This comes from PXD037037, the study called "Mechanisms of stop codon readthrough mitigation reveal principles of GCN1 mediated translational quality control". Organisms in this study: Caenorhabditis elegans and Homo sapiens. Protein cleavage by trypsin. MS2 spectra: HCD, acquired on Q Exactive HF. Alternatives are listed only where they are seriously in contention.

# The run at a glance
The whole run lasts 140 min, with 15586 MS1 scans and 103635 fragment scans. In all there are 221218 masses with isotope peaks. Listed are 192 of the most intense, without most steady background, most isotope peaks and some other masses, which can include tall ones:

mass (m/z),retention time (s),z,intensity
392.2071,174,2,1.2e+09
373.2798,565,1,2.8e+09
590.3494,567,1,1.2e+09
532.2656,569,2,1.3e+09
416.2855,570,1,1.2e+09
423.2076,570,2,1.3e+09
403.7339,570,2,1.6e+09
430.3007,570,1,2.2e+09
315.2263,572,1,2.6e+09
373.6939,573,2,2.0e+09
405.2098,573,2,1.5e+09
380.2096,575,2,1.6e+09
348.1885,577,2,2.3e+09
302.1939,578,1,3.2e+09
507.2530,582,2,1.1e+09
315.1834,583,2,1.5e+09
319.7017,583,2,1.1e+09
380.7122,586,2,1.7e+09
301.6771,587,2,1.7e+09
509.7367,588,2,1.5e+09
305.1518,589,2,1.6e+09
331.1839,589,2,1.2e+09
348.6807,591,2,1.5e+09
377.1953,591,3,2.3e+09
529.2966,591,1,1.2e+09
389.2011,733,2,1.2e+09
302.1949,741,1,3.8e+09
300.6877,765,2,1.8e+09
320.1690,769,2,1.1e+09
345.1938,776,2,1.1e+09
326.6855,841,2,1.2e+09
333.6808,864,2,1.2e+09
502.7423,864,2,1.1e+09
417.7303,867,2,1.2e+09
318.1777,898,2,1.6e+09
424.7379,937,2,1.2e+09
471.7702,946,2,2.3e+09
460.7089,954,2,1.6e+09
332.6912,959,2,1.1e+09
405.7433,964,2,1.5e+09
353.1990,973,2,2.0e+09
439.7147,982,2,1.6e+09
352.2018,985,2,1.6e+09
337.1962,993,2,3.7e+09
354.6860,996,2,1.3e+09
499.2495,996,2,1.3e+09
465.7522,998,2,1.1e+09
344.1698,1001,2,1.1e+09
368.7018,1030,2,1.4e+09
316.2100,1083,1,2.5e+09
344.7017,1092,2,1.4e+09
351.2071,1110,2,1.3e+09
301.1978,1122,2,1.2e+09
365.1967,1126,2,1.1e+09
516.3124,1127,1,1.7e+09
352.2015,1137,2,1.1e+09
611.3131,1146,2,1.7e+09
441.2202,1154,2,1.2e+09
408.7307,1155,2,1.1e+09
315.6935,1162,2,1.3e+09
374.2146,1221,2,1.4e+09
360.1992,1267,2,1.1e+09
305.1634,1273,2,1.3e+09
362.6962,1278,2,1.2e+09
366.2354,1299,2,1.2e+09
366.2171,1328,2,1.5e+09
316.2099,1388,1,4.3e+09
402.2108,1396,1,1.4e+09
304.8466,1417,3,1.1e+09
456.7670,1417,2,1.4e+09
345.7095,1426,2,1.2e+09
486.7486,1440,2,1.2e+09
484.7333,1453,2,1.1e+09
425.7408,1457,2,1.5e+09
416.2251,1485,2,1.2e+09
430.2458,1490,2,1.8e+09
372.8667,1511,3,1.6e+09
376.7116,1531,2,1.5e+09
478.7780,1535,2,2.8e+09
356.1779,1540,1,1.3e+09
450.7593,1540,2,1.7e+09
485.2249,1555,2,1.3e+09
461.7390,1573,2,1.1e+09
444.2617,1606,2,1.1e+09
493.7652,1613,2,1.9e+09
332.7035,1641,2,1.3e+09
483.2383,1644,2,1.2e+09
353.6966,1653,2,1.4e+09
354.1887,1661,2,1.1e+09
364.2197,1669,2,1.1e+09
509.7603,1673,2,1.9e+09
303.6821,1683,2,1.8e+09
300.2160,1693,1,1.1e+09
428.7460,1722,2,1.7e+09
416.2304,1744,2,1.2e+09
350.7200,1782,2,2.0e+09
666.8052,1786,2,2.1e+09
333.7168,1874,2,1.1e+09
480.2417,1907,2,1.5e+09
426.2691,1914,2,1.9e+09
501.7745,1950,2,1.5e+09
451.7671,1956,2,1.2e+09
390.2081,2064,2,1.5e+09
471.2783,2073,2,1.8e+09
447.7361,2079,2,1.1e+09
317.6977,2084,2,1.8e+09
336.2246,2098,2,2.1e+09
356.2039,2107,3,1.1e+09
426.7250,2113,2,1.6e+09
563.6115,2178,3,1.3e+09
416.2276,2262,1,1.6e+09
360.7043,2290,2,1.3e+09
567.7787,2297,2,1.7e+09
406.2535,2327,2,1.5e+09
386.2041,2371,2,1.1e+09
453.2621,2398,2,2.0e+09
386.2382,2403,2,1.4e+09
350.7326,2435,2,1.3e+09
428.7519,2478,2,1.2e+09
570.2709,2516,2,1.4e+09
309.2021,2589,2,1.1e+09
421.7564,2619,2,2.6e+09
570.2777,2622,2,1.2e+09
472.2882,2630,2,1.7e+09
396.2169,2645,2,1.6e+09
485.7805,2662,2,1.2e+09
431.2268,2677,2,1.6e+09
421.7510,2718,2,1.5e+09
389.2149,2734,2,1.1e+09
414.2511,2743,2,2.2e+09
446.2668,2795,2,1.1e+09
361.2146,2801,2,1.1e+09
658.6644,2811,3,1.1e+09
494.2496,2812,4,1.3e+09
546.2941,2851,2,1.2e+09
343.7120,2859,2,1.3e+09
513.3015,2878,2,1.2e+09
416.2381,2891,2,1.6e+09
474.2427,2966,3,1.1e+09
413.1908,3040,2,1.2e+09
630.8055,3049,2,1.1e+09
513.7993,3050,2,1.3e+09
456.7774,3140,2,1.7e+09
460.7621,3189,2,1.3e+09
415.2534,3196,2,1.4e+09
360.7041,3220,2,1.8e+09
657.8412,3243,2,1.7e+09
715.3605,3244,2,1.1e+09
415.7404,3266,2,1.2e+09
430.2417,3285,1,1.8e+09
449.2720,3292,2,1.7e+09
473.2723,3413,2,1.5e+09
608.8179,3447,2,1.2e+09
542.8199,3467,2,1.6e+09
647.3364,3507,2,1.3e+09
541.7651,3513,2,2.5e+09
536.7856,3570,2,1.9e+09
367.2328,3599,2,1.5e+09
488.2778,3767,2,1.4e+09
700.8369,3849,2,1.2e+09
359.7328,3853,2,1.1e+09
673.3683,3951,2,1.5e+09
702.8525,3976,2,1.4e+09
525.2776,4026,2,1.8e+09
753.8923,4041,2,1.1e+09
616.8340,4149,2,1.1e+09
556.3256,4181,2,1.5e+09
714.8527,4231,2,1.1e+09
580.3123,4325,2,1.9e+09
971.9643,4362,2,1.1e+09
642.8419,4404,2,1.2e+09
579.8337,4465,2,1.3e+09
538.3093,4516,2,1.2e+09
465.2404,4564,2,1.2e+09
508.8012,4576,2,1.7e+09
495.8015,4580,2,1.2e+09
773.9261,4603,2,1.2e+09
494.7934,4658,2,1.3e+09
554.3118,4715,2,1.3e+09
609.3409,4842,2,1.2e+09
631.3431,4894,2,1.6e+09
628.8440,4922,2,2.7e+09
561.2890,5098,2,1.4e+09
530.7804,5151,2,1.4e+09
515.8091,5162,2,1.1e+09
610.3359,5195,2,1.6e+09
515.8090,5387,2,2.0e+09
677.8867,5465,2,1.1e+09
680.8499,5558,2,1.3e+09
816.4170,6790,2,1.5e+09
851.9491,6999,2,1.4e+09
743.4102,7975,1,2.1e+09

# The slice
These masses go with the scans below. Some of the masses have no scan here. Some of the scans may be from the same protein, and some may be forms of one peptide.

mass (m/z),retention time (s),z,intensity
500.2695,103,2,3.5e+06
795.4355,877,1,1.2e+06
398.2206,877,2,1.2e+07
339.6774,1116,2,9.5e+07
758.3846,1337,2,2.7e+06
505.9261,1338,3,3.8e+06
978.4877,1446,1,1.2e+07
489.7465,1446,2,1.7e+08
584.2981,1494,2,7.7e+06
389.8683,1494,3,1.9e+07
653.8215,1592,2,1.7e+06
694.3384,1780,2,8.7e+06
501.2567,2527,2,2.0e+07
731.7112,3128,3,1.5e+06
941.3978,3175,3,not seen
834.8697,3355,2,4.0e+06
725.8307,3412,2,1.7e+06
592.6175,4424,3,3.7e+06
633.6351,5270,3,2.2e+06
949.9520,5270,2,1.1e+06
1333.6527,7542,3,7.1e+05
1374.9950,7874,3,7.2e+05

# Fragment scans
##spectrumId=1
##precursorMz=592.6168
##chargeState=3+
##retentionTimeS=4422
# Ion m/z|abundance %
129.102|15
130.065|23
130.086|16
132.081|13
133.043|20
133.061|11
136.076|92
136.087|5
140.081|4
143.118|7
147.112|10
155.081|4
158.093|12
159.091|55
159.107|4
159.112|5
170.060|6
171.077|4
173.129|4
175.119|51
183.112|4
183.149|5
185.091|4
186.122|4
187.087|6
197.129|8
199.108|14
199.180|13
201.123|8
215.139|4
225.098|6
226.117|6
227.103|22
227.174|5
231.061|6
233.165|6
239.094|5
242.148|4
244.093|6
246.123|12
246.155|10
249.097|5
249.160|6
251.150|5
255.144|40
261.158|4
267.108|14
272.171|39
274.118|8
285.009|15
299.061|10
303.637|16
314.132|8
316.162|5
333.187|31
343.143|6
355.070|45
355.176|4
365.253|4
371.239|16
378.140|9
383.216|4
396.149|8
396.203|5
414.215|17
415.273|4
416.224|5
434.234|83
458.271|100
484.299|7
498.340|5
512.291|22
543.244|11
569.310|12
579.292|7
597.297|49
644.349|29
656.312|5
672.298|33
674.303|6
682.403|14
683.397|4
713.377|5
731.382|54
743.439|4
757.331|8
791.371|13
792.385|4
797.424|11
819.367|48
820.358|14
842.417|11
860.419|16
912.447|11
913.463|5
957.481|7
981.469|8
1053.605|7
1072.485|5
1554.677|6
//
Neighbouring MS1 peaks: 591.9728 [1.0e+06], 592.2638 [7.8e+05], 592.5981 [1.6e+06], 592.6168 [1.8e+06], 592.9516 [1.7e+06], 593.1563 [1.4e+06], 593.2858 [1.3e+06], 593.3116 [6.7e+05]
Peptide: YLHEEFPESWSVPR
Probability correct: 99%
Alternatives: none close
Protein: Neugrin (NGRN, Q9NPE2, Homo sapiens)
Explained peaks: 136.076 is immonium Y, 158.093 is y1-NH3, 159.091 is immonium W, 175.119 is y1, 186.122 is y3^2+, 197.129 is internal VP, 199.108 is internal PE-CO, 227.103 is internal PE, 246.123 is internal SW-CO, 249.097 is internal HE-H2O, 249.160 is a2, 251.150 is internal LH, 255.144 is y2-NH3, 267.108 is internal HE, 272.171 is y2, 274.118 is internal SW, 314.132 is internal PES, 371.239 is y3, 378.140 is internal HEE-H2O, 396.149 is internal HEE, 396.203 is b3-H2O, 414.215 is b3, 458.271 is y4, 644.349 is y5, 672.298 is b5, 713.377 is y6-H2O, 731.382 is y6, 791.371 is a6, 819.367 is b6, 842.417 is y7-H2O, 860.419 is y7, 957.481 is y8

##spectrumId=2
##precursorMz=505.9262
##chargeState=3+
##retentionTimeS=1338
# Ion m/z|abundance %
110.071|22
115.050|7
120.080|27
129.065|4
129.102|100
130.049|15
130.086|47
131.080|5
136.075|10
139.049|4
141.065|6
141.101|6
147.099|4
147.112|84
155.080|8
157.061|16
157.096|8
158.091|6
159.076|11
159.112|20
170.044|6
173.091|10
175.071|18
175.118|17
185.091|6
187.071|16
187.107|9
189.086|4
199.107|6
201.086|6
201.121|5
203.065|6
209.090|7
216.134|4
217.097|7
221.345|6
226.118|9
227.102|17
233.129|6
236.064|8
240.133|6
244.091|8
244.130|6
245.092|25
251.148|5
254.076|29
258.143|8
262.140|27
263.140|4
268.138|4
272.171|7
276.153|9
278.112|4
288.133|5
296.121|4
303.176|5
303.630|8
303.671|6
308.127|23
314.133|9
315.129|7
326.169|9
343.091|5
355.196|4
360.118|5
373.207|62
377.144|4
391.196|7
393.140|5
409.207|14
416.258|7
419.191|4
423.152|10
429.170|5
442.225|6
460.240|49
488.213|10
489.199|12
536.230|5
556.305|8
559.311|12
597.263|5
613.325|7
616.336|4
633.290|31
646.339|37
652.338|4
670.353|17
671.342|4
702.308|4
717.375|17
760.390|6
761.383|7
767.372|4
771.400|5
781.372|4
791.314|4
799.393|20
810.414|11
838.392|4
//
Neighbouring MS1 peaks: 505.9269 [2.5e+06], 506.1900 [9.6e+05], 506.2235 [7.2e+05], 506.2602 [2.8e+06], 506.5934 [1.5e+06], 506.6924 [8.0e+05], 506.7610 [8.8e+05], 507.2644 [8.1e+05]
Peptide: KLGAGEGGEASVSPEK
Probability correct: 99%
Alternatives: none close
Protein: Treacle protein (TCOF1, Q13428, Homo sapiens)
Explained peaks: 129.102 is y1-H2O, 130.086 is y1-NH3, 141.101 is b3-H2O^2+, 147.112 is y1, 187.107 is y3^2+, 244.091 is internal GEG, 258.143 is y2-H2O, 276.153 is y2, 296.121 is internal SPE-H2O, 314.133 is internal SPE, 315.129 is internal GAGE, 355.196 is y3-H2O, 373.207 is y3, 391.196 is b9-H2O^2+, 442.225 is y4-H2O, 460.240 is y4, 556.305 is b6, 559.311 is y5, 613.325 is b7, 646.339 is y6, 652.338 is b8-H2O, 670.353 is b8, 717.375 is y7, 771.400 is a9, 781.372 is b9-H2O, 799.393 is b9

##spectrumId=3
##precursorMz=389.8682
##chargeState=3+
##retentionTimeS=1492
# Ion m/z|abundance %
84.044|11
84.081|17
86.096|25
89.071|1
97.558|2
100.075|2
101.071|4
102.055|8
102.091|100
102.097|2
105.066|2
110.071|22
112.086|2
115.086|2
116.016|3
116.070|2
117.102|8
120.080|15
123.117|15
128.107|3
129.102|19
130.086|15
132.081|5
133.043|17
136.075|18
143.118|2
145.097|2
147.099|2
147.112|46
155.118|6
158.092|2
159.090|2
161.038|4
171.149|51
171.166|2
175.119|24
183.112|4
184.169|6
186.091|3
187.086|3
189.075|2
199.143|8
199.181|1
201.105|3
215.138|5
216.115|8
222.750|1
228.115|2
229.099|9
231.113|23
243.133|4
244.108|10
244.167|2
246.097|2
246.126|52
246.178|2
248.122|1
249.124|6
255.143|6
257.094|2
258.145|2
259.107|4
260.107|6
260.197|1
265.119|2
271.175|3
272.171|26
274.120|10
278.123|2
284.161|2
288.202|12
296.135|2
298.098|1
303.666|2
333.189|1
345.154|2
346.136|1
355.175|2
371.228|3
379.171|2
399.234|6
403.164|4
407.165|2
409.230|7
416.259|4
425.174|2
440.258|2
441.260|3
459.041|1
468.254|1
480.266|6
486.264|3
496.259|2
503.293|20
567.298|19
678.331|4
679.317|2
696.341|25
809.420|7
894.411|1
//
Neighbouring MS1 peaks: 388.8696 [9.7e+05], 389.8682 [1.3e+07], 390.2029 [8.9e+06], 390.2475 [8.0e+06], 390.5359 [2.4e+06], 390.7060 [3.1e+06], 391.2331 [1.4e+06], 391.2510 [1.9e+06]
Peptide: VVC[Carbamidomethyl]LESAHPR
Probability correct: 99%
Alternatives: none close
Protein: LEM domain-containing protein 2 (LEMD2, Q8NC56, Homo sapiens)
Explained peaks: 84.044 is immonium E-H2O, 86.096 is immonium L/I, 102.055 is immonium E, 110.071 is immonium H, 112.086 is immonium R-NH3, 133.043 is immonium C(cam), 158.092 is y1-NH3, 171.149 is a2, 175.119 is y1, 199.143 is b2, 255.143 is y2-NH3, 272.171 is y2, 278.123 is internal SAH-H2O, 296.135 is internal SAH, 403.164 is internal C[Carbamidomethyl]LE, 409.230 is y3, 425.174 is internal ESAH, 480.266 is y4, 567.298 is y5, 678.331 is y6-H2O, 679.317 is y6-NH3, 696.341 is y6, 809.420 is y7

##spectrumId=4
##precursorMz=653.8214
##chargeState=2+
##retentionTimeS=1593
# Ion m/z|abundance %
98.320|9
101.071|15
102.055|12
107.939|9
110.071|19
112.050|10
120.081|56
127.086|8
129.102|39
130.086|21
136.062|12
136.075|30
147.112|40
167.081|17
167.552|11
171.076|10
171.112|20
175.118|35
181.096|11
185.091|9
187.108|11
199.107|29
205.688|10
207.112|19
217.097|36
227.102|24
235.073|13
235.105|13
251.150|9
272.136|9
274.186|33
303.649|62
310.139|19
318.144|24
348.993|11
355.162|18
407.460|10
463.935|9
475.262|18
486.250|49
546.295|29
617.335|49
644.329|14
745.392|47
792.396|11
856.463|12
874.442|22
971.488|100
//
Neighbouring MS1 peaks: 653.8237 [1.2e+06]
Peptide: FSTPEQAAK[Carboxymethyl]NR
Probability correct: 75%
Alternatives: none close
Protein: Heterogeneous nuclear ribonucleoprotein L (HNRNPL, P14866, Homo sapiens), if the peptide is right
Explained peaks: 101.071 is immonium Q, 102.055 is immonium E, 120.081 is immonium F, 171.112 is internal TP-CO, 175.118 is y1, 181.096 is internal TP-H2O, 199.107 is internal TP, 207.112 is a2, 217.097 is b2-H2O, 227.102 is internal PE, 235.105 is b2, 272.136 is y2-NH3, 318.144 is b3-H2O, 355.162 is internal PEQ, 475.262 is y3, 486.250 is y8^2+, 546.295 is y4, 617.335 is y5, 745.392 is y6, 874.442 is y7, 971.488 is y8

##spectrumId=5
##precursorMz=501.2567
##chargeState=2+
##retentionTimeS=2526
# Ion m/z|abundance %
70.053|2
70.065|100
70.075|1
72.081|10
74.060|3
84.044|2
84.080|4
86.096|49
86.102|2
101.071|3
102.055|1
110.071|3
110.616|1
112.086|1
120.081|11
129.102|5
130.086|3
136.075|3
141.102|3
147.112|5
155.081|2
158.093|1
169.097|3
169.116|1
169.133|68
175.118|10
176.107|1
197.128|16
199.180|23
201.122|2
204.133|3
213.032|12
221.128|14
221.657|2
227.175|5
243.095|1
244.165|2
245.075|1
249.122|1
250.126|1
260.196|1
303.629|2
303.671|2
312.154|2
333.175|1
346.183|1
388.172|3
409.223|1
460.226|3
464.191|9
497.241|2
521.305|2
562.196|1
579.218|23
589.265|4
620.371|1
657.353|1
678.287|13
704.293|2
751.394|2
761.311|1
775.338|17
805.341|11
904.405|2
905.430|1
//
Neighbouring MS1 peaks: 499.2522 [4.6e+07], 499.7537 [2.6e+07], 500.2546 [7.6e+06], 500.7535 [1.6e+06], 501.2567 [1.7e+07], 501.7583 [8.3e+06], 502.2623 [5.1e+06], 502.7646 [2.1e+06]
Peptide: LLPVDC[Carbamidomethyl]ER
Probability correct: 99%
Alternatives: none close
Protein: LEM domain-containing protein 2 (LEMD2, Q8NC56, Homo sapiens)
Explained peaks: 70.065 is immonium P, 72.081 is immonium V, 84.044 is immonium E-H2O, 86.096 is immonium L/I, 102.055 is immonium E, 112.086 is immonium R-NH3, 158.093 is y1-NH3, 169.133 is internal PV-CO, 175.118 is y1, 197.128 is internal PV, 199.180 is a2, 227.175 is b2, 312.154 is internal PVD, 388.172 is y6^2+, 464.191 is y3, 562.196 is y4-NH3, 579.218 is y4, 678.287 is y5, 775.338 is y6

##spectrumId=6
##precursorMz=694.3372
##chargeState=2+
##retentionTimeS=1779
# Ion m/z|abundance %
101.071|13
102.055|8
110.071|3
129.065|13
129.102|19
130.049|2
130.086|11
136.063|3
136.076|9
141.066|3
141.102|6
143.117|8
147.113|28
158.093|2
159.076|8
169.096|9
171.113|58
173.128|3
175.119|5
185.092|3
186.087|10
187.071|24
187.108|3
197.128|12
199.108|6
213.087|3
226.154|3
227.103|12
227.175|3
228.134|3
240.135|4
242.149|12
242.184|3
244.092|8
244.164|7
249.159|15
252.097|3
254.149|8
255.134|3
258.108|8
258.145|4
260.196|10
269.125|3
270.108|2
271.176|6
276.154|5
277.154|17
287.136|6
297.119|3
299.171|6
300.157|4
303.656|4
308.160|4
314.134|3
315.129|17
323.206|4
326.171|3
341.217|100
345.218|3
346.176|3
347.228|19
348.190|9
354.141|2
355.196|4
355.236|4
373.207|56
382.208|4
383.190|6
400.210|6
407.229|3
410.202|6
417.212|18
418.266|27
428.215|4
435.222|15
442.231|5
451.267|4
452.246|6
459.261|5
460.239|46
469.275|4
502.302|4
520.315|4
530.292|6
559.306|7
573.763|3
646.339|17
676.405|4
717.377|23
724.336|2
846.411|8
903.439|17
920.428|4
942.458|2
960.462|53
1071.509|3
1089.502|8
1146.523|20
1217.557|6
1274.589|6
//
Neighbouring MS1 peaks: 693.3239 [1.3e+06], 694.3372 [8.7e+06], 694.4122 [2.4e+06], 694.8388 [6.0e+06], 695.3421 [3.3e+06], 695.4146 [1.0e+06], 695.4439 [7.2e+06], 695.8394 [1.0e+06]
Relative to scan 2, the neutral mass is about 128.10 Da lighter. Recurring here: scan 2's y1, y2, y3, y4, y5, y6 and y7. Shifted by that mass: that scan's b6 to 428.215 (b5 here).
Peptide: LGAGEGGEASVSPEK
Probability correct: 99%
Alternatives: none close
Protein: Treacle protein (TCOF1, Q13428, Homo sapiens)
Explained peaks: 101.071 is internal GA-CO, 102.055 is immonium E, 129.065 is internal GA, 129.102 is y1-H2O, 130.086 is y1-NH3, 141.066 is internal AS-H2O, 143.117 is a2, 147.113 is y1, 159.076 is internal AS, 169.096 is internal SV-H2O, 171.113 is b2, 185.092 is internal SP, 186.087 is internal GAG, 187.071 is internal GE, 187.108 is internal SV, 199.108 is internal PE-CO, 227.103 is internal PE, 242.149 is b3, 244.092 is internal GEG, 258.108 is internal AGE, 258.145 is y2-H2O, 271.176 is a4, 276.154 is y2, 299.171 is b4, 314.134 is internal SPE, 315.129 is internal GAGE, 355.196 is y3-H2O, 373.207 is y3, 410.202 is b5-H2O, 428.215 is b5, 442.231 is y4-H2O, 460.239 is y4, 559.306 is y5, 573.763 is y12^2+, 646.339 is y6, 717.377 is y7, 846.411 is y8, 903.439 is y9, 942.458 is y10-H2O, 960.462 is y10, 1089.502 is y11, 1146.523 is y12, 1217.557 is y13, 1274.589 is y14

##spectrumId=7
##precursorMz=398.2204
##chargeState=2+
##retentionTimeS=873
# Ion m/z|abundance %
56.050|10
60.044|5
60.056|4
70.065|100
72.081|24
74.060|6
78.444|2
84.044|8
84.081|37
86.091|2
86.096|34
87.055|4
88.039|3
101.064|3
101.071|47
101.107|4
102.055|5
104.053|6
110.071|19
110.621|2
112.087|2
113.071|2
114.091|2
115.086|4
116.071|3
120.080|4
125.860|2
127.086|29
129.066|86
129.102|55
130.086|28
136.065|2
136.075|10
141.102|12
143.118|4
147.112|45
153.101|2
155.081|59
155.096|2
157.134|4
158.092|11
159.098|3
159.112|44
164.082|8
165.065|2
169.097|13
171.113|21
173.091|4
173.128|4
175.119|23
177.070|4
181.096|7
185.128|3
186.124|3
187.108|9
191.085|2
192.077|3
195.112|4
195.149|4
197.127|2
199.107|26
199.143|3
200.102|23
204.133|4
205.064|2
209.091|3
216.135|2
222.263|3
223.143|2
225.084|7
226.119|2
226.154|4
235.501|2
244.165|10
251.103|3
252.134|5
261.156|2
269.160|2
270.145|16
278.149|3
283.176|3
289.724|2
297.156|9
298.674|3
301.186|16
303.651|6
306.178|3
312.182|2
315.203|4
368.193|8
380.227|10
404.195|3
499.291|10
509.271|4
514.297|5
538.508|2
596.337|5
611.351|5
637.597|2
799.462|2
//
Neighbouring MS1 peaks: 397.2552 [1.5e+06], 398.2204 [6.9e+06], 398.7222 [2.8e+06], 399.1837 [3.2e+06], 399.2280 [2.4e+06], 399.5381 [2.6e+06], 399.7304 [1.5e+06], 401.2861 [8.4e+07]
Peptide: GAAPTPPGK
Probability correct: 99%
Alternatives: none close
Protein: Treacle protein (TCOF1, Q13428, Homo sapiens)
Explained peaks: 70.065 is immonium P, 74.060 is immonium T, 84.081 is immonium K-NH3, 101.071 is a2, 101.107 is immonium K, 129.066 is b2, 129.102 is y1-H2O, 130.086 is y1-NH3, 147.112 is y1, 186.124 is y2-H2O, 187.108 is y2-NH3, 200.102 is b3, 204.133 is y2, 252.134 is internal PPG, 269.160 is a4, 270.145 is internal APT, 283.176 is y3-H2O, 297.156 is b4, 298.674 is y6^2+, 301.186 is y3, 380.227 is y4-H2O, 499.291 is y5, 596.337 is y6

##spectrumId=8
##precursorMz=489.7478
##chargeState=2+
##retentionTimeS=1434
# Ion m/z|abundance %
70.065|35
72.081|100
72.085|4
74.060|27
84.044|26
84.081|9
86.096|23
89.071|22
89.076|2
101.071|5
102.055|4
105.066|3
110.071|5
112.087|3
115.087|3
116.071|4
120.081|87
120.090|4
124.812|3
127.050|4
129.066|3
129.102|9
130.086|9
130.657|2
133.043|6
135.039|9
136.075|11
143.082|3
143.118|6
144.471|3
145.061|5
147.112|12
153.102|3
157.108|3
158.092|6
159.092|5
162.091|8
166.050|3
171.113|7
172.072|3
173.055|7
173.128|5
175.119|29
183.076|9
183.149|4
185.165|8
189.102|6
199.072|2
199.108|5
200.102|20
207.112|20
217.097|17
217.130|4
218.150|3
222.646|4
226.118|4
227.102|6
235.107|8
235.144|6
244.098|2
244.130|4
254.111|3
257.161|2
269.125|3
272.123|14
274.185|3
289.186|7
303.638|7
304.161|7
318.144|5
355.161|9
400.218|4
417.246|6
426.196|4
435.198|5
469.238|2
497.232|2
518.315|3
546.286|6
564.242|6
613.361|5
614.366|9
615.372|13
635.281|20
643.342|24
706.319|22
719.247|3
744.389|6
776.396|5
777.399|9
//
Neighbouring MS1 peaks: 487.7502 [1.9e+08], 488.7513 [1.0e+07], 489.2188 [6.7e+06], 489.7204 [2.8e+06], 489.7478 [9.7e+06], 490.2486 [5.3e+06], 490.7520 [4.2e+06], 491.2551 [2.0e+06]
Peptide: FSTPEQAAK
Probability correct: 99%
Alternatives: none close
Protein: Heterogeneous nuclear ribonucleoprotein L (HNRNPL, P14866, Homo sapiens)
Explained peaks: 70.065 is immonium P, 74.060 is immonium T, 84.044 is immonium E-H2O, 84.081 is immonium K-NH3, 101.071 is immonium Q, 102.055 is immonium E, 120.081 is immonium F, 129.102 is y1-H2O, 130.086 is y1-NH3, 147.112 is y1, 207.112 is a2, 217.097 is b2-H2O, 218.150 is y2, 235.107 is b2, 289.186 is y3, 318.144 is b3-H2O, 355.161 is internal PEQ, 400.218 is y4-NH3, 417.246 is y4, 426.196 is internal PEQA, 497.232 is internal PEQAA, 546.286 is y5, 643.342 is y6, 744.389 is y7

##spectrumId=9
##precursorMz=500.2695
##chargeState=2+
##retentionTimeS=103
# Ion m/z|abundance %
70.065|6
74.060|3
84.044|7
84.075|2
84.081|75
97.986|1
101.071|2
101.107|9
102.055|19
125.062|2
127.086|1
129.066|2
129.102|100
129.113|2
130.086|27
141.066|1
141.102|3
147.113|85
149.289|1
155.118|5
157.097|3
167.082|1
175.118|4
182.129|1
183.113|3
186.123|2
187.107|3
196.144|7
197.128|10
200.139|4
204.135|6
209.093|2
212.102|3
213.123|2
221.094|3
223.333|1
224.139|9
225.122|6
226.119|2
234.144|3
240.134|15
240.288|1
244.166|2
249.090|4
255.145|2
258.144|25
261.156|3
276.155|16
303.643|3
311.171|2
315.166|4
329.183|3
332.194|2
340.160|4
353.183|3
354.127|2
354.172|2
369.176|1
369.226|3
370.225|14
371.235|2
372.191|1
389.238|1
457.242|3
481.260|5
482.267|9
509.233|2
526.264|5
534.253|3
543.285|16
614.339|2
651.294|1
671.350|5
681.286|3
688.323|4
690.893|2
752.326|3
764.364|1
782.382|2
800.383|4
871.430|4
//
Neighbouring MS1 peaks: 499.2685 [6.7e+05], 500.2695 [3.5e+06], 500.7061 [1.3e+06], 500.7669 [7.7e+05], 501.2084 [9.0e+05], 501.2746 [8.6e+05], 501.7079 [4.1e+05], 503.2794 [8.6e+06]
Peptide: KAERSHSGK
Probability correct: 95%
Alternatives: none close
Protein: Myosin-binding protein C, slow-type (MYBPC1, Q00872, Homo sapiens)
Explained peaks: 84.044 is immonium E-H2O, 84.081 is immonium K-NH3, 101.107 is a1, 102.055 is immonium E, 129.102 is y1-H2O, 129.113 is immonium R, 130.086 is y1-NH3, 147.113 is y1, 182.129 is b2-H2O, 183.113 is b2-NH3, 186.123 is y2-H2O, 187.107 is y2-NH3, 200.139 is b2, 204.135 is y2, 234.144 is b4-H2O^2+, 311.171 is b3-H2O, 329.183 is b3, 671.350 is y6, 782.382 is y7-H2O, 871.430 is y8

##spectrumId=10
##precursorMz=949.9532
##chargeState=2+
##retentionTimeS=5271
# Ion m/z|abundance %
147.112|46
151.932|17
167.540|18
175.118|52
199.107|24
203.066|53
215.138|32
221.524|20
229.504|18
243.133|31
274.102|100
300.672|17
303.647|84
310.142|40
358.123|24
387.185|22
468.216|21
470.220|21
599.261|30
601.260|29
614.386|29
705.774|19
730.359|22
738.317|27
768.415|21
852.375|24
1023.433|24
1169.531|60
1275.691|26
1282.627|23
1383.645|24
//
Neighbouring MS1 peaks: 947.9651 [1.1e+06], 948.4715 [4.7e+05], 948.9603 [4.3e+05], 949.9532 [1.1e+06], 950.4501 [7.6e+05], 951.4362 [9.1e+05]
Peptide: SDALETLGFLNHYQM[Dioxidation]K
Probability correct: 90%
Alternatives: none close
Protein: Heterogeneous nuclear ribonucleoprotein L (HNRNPL, P14866, Homo sapiens)
Explained peaks: 147.112 is y1, 203.066 is b2, 215.138 is internal TL, 243.133 is internal LE, 274.102 is b3, 310.142 is y2, 387.185 is b4, 599.261 is b6-H2O, 601.260 is y4, 730.359 is b7, 738.317 is y5, 1169.531 is y9, 1282.627 is y10, 1383.645 is y11

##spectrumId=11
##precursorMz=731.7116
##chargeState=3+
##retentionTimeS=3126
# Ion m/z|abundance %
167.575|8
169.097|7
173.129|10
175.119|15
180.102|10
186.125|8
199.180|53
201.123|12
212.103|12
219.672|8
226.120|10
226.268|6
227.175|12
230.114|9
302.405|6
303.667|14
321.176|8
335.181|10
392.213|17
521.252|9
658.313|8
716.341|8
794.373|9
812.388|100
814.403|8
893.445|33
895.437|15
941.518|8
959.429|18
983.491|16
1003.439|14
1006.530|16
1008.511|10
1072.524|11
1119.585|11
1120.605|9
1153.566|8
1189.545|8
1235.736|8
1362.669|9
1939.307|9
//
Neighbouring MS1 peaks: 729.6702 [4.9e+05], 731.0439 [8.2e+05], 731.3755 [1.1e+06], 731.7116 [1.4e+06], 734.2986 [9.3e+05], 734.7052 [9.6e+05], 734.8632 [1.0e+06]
Peptide: LLPAGHSVSGSLLM[Oxidation]PGHEASSK selected as M+2
Probability correct: 90%
Alternatives: none close
Protein: Neugrin (NGRN, Q9NPE2, Homo sapiens)
Explained peaks: 169.097 is internal PA, 173.129 is internal SL-CO, 199.180 is a2, 201.123 is internal SL, 226.120 is internal PAG, 227.175 is b2, 321.176 is y3, 392.213 is y4, 521.252 is y5, 658.313 is y6, 794.373 is y8-H2O, 812.388 is y8, 959.429 is y9, 1006.530 is b11, 1008.511 is y10-CH4SO

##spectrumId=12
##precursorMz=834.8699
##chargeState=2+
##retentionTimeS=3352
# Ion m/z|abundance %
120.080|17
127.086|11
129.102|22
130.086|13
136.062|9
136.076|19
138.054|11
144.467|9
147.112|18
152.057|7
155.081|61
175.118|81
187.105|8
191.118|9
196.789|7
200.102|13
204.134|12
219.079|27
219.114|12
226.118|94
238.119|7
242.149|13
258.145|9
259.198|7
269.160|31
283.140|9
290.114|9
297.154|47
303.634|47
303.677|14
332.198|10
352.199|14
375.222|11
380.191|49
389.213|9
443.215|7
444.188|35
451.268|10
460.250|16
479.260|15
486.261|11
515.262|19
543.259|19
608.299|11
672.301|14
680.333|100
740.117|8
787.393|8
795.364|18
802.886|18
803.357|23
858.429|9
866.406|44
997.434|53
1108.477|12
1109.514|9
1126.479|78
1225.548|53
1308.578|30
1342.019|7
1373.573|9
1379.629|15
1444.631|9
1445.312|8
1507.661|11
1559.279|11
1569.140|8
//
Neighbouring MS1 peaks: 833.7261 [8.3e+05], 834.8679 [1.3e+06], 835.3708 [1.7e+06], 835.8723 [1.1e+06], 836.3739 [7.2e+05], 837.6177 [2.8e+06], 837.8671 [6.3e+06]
Peptide: PGAAM[Oxidation]VEMADGYAVDR
Probability correct: 99%
Alternatives: none close
Protein: Heterogeneous nuclear ribonucleoprotein L (HNRNPL, P14866, Homo sapiens)
Explained peaks: 127.086 is a2, 136.076 is immonium Y, 155.081 is b2, 175.118 is y1, 200.102 is internal GAA, 219.079 is internal AM[Oxidation], 226.118 is b3, 269.160 is a4, 290.114 is internal AAM[Oxidation], 297.154 is b4, 380.191 is b5-CH4SO, 389.213 is y3, 444.188 is b5, 460.250 is y4, 479.260 is b6-CH4SO, 515.262 is a6, 543.259 is b6, 608.299 is b7-CH4SO, 672.301 is b7, 680.333 is y6, 795.364 is y7, 866.406 is y8, 997.434 is y9, 1108.477 is y10-H2O, 1126.479 is y10, 1225.548 is y11, 1308.578 is y12-CH4SO, 1379.629 is y13-CH4SO

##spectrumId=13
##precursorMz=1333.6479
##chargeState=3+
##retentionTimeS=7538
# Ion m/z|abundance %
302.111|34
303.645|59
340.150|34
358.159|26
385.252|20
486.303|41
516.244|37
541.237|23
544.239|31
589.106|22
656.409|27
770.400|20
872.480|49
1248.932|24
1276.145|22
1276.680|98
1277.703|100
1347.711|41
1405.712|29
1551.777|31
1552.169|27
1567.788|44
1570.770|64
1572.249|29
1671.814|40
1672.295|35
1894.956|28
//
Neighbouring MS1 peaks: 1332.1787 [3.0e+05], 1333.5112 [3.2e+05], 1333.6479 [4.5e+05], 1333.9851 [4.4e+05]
Peptide: ELDWLSNPSFC[Carbamidomethyl]VGSITSLSQ[Deamidated]QTEAAPAHVSEGLPLTR
Probability correct: 35%
Alternatives: ELDWLSNPSFC[Carbamidomethyl]VGSITSLSQQ[Deamidated]TEAAPAHVSEGLPLTR, probability 30%; ELDWLSN[Deamidated]PSFC[Carbamidomethyl]VGSITSLSQQTEAAPAHVSEGLPLTR, probability 15%
Same sequence; the site is what is uncertain.
Protein: Nuclear exosome regulator NRDE2 (NRDE2, Q9H7Z3, Homo sapiens), if the peptide is right
Explained peaks for the leading candidate: 302.111 is internal DW, 340.150 is b3-H2O, 358.159 is b3, 486.303 is y4, 516.244 is a4, 544.239 is b4, 656.409 is y6, 872.480 is y8, 1276.145 is y25^2+, 1276.680 is y12, 1347.711 is y13, 1405.712 is y27^2+, 1671.814 is y32^2+, 1672.295 is b31^2+

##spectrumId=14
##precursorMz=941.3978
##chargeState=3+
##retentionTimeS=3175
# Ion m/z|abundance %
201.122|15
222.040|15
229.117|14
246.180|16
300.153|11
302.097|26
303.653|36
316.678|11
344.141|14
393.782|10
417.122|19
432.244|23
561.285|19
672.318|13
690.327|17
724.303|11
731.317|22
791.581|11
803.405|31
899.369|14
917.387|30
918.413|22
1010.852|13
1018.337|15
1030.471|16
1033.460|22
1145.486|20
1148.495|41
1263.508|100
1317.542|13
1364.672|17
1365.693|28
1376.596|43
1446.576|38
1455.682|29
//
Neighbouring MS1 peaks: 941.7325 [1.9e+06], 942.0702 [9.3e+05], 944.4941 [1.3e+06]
Peptide: KKEDDDGEIDDGEIDDDDLEEGEVK
Probability correct: 99%
Alternatives: none close
Protein: Zinc finger CCCH domain-containing protein 18 (ZC3H18, Q86VM9, Homo sapiens)
Explained peaks: 201.122 is internal ID-CO, 229.117 is internal ID, 246.180 is y2, 300.153 is internal GEI, 302.097 is internal DGE, 344.141 is internal IDD, 417.122 is internal DDGE, 432.244 is y4, 561.285 is y5, 672.318 is y6-H2O, 690.327 is y6, 731.317 is b6, 803.405 is y7, 899.369 is b8-H2O, 917.387 is b8, 1030.471 is b9, 1033.460 is y9, 1145.486 is b10, 1148.495 is y10, 1263.508 is y11, 1317.542 is b12, 1376.596 is y12, 1446.576 is b13

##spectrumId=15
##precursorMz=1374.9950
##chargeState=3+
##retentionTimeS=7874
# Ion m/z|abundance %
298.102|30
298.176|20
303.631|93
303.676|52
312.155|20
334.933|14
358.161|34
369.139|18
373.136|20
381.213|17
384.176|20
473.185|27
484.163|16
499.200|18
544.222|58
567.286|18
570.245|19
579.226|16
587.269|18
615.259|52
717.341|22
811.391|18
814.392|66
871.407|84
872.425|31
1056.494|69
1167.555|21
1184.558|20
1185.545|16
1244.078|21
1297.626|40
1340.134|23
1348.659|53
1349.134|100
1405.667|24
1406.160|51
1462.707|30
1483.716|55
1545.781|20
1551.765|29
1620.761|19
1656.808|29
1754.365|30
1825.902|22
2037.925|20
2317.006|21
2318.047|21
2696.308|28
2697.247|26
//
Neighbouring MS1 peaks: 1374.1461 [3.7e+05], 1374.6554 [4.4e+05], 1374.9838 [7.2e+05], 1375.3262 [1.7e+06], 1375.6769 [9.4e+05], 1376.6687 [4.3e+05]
Peptide: DLEDAAPVTTWLNPLGIYDQ[Deamidated]STTHWLQGQGPPEQESK
Probability correct: 55%
Alternatives: DLEDAAPVTTWLNPLGIYDQSTTHWLQGQGPPEQESK selected as M+1, probability 25%; DLEDAAPVTTWLN[Deamidated]PLGIYDQSTTHWLQGQGPPEQESK, probability 5%
Protein: Nuclear exosome regulator NRDE2 (NRDE2, Q9H7Z3, Homo sapiens)
Explained peaks for the leading candidate: 298.176 is internal PVT, 358.161 is b3, 473.185 is b4, 544.222 is b5, 587.269 is a6, 615.259 is b6, 717.341 is y6, 811.391 is b8, 814.392 is y7, 871.407 is y8, 1056.494 is y10, 1184.558 is y11, 1244.078 is y22^2+, 1297.626 is y12, 1340.134 is y24-H2O^2+, 1349.134 is y24^2+, 1406.160 is y25^2+, 1462.707 is y26^2+, 1483.716 is y13, 1620.761 is y14, 1656.808 is y29^2+, 1825.902 is y33^2+, 2317.006 is y20, 2697.247 is y24

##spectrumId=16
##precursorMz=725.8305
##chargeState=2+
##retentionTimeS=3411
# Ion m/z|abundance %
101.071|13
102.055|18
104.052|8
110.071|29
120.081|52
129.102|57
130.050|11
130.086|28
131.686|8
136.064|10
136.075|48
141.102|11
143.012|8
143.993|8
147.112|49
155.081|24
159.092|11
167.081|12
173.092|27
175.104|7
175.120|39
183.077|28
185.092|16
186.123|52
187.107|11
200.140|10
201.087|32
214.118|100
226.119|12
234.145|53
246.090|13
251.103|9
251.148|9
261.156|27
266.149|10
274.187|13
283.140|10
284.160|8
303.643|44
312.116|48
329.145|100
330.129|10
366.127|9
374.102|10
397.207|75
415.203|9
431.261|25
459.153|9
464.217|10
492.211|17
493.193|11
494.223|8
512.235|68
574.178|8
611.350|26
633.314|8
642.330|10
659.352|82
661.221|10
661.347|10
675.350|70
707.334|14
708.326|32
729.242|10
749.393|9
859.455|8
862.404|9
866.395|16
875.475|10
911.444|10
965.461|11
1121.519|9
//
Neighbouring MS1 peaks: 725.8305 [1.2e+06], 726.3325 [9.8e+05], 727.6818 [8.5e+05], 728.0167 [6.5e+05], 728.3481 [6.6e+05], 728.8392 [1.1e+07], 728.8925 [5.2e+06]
Peptide: EAEM[Oxidation]DSIPMGLNK
Probability correct: 98%
Alternatives: none close
Protein: ATP-dependent RNA helicase DHX8 (DHX8, Q14562, Homo sapiens)
Explained peaks: 102.055 is a1, 104.052 is immonium M, 129.102 is y1-H2O, 130.086 is y1-NH3, 147.112 is y1, 173.092 is a2, 183.077 is b2-H2O, 201.087 is b2, 261.156 is y2, 312.116 is b3-H2O, 330.129 is b3, 431.261 is y4, 459.153 is b4-H2O, 574.178 is b5-H2O, 642.330 is y6-NH3, 659.352 is y6, 661.221 is b6-H2O, 1121.519 is y10

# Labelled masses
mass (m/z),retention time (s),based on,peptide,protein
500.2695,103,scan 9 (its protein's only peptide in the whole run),KAERSHSGK,MYBPC1 (rests on one peptide)
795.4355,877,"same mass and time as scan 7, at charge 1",GAAPTPPGK,TCOF1
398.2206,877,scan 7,GAAPTPPGK,TCOF1
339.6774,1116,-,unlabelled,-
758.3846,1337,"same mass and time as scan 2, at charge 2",KLGAGEGGEASVSPEK,TCOF1
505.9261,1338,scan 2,KLGAGEGGEASVSPEK,TCOF1
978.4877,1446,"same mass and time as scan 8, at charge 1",FSTPEQAAK,HNRNPL
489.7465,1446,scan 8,FSTPEQAAK,HNRNPL
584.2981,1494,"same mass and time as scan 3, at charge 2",VVC[Carbamidomethyl]LESAHPR,LEMD2
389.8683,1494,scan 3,VVC[Carbamidomethyl]LESAHPR,LEMD2
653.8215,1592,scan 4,FSTPEQAAK[Carboxymethyl]NR (uncertain),"HNRNPL, if the peptide is right"
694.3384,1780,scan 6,LGAGEGGEASVSPEK,TCOF1
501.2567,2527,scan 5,LLPVDC[Carbamidomethyl]ER,LEMD2
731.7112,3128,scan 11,LLPAGHSVSGSLLM[Oxidation]PGHEASSK selected as M+2,NGRN
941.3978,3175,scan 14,KKEDDDGEIDDGEIDDDDLEEGEVK,ZC3H18
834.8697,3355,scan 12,PGAAM[Oxidation]VEMADGYAVDR,HNRNPL
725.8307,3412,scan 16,EAEM[Oxidation]DSIPMGLNK,DHX8
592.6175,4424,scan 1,YLHEEFPESWSVPR,NGRN
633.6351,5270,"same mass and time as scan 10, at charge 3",SDALETLGFLNHYQM[Dioxidation]K,HNRNPL
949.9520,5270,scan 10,SDALETLGFLNHYQM[Dioxidation]K,HNRNPL
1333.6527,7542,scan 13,ELDWLSNPSFC[Carbamidomethyl]VGSITSLSQ[Deamidated]QTEAAPAHVSEGLPLTR (only a guess),"NRDE2, if the peptide is right"
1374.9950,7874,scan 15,DLEDAAPVTTWLNPLGIYDQ[Deamidated]STTHWLQGQGPPEQESK (modification uncertain),NRDE2

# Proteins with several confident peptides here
- Scans 1 and 11: 2 peptides of Neugrin (NGRN, Q9NPE2, Homo sapiens). These scans cover residues 93-106 and 162-183 of its 291 residues.
- Scans 2, 6 and 7: 3 peptides of Treacle protein (TCOF1, Q13428, Homo sapiens). These scans cover residues 910-918 and 1366-1381 of its 1488 residues.
- Scans 3 and 5: 2 peptides of LEM domain-containing protein 2 (LEMD2, Q8NC56, Homo sapiens). These scans cover residues 248-255 and 353-362 of its 503 residues.
- Scans 8, 10 and 12: 3 peptides of Heterogeneous nuclear ribonucleoprotein L (HNRNPL, P14866, Homo sapiens). These scans cover residues 419-434, 485-493 and 553-568 of its 589 residues. Scan 4 may belong here too.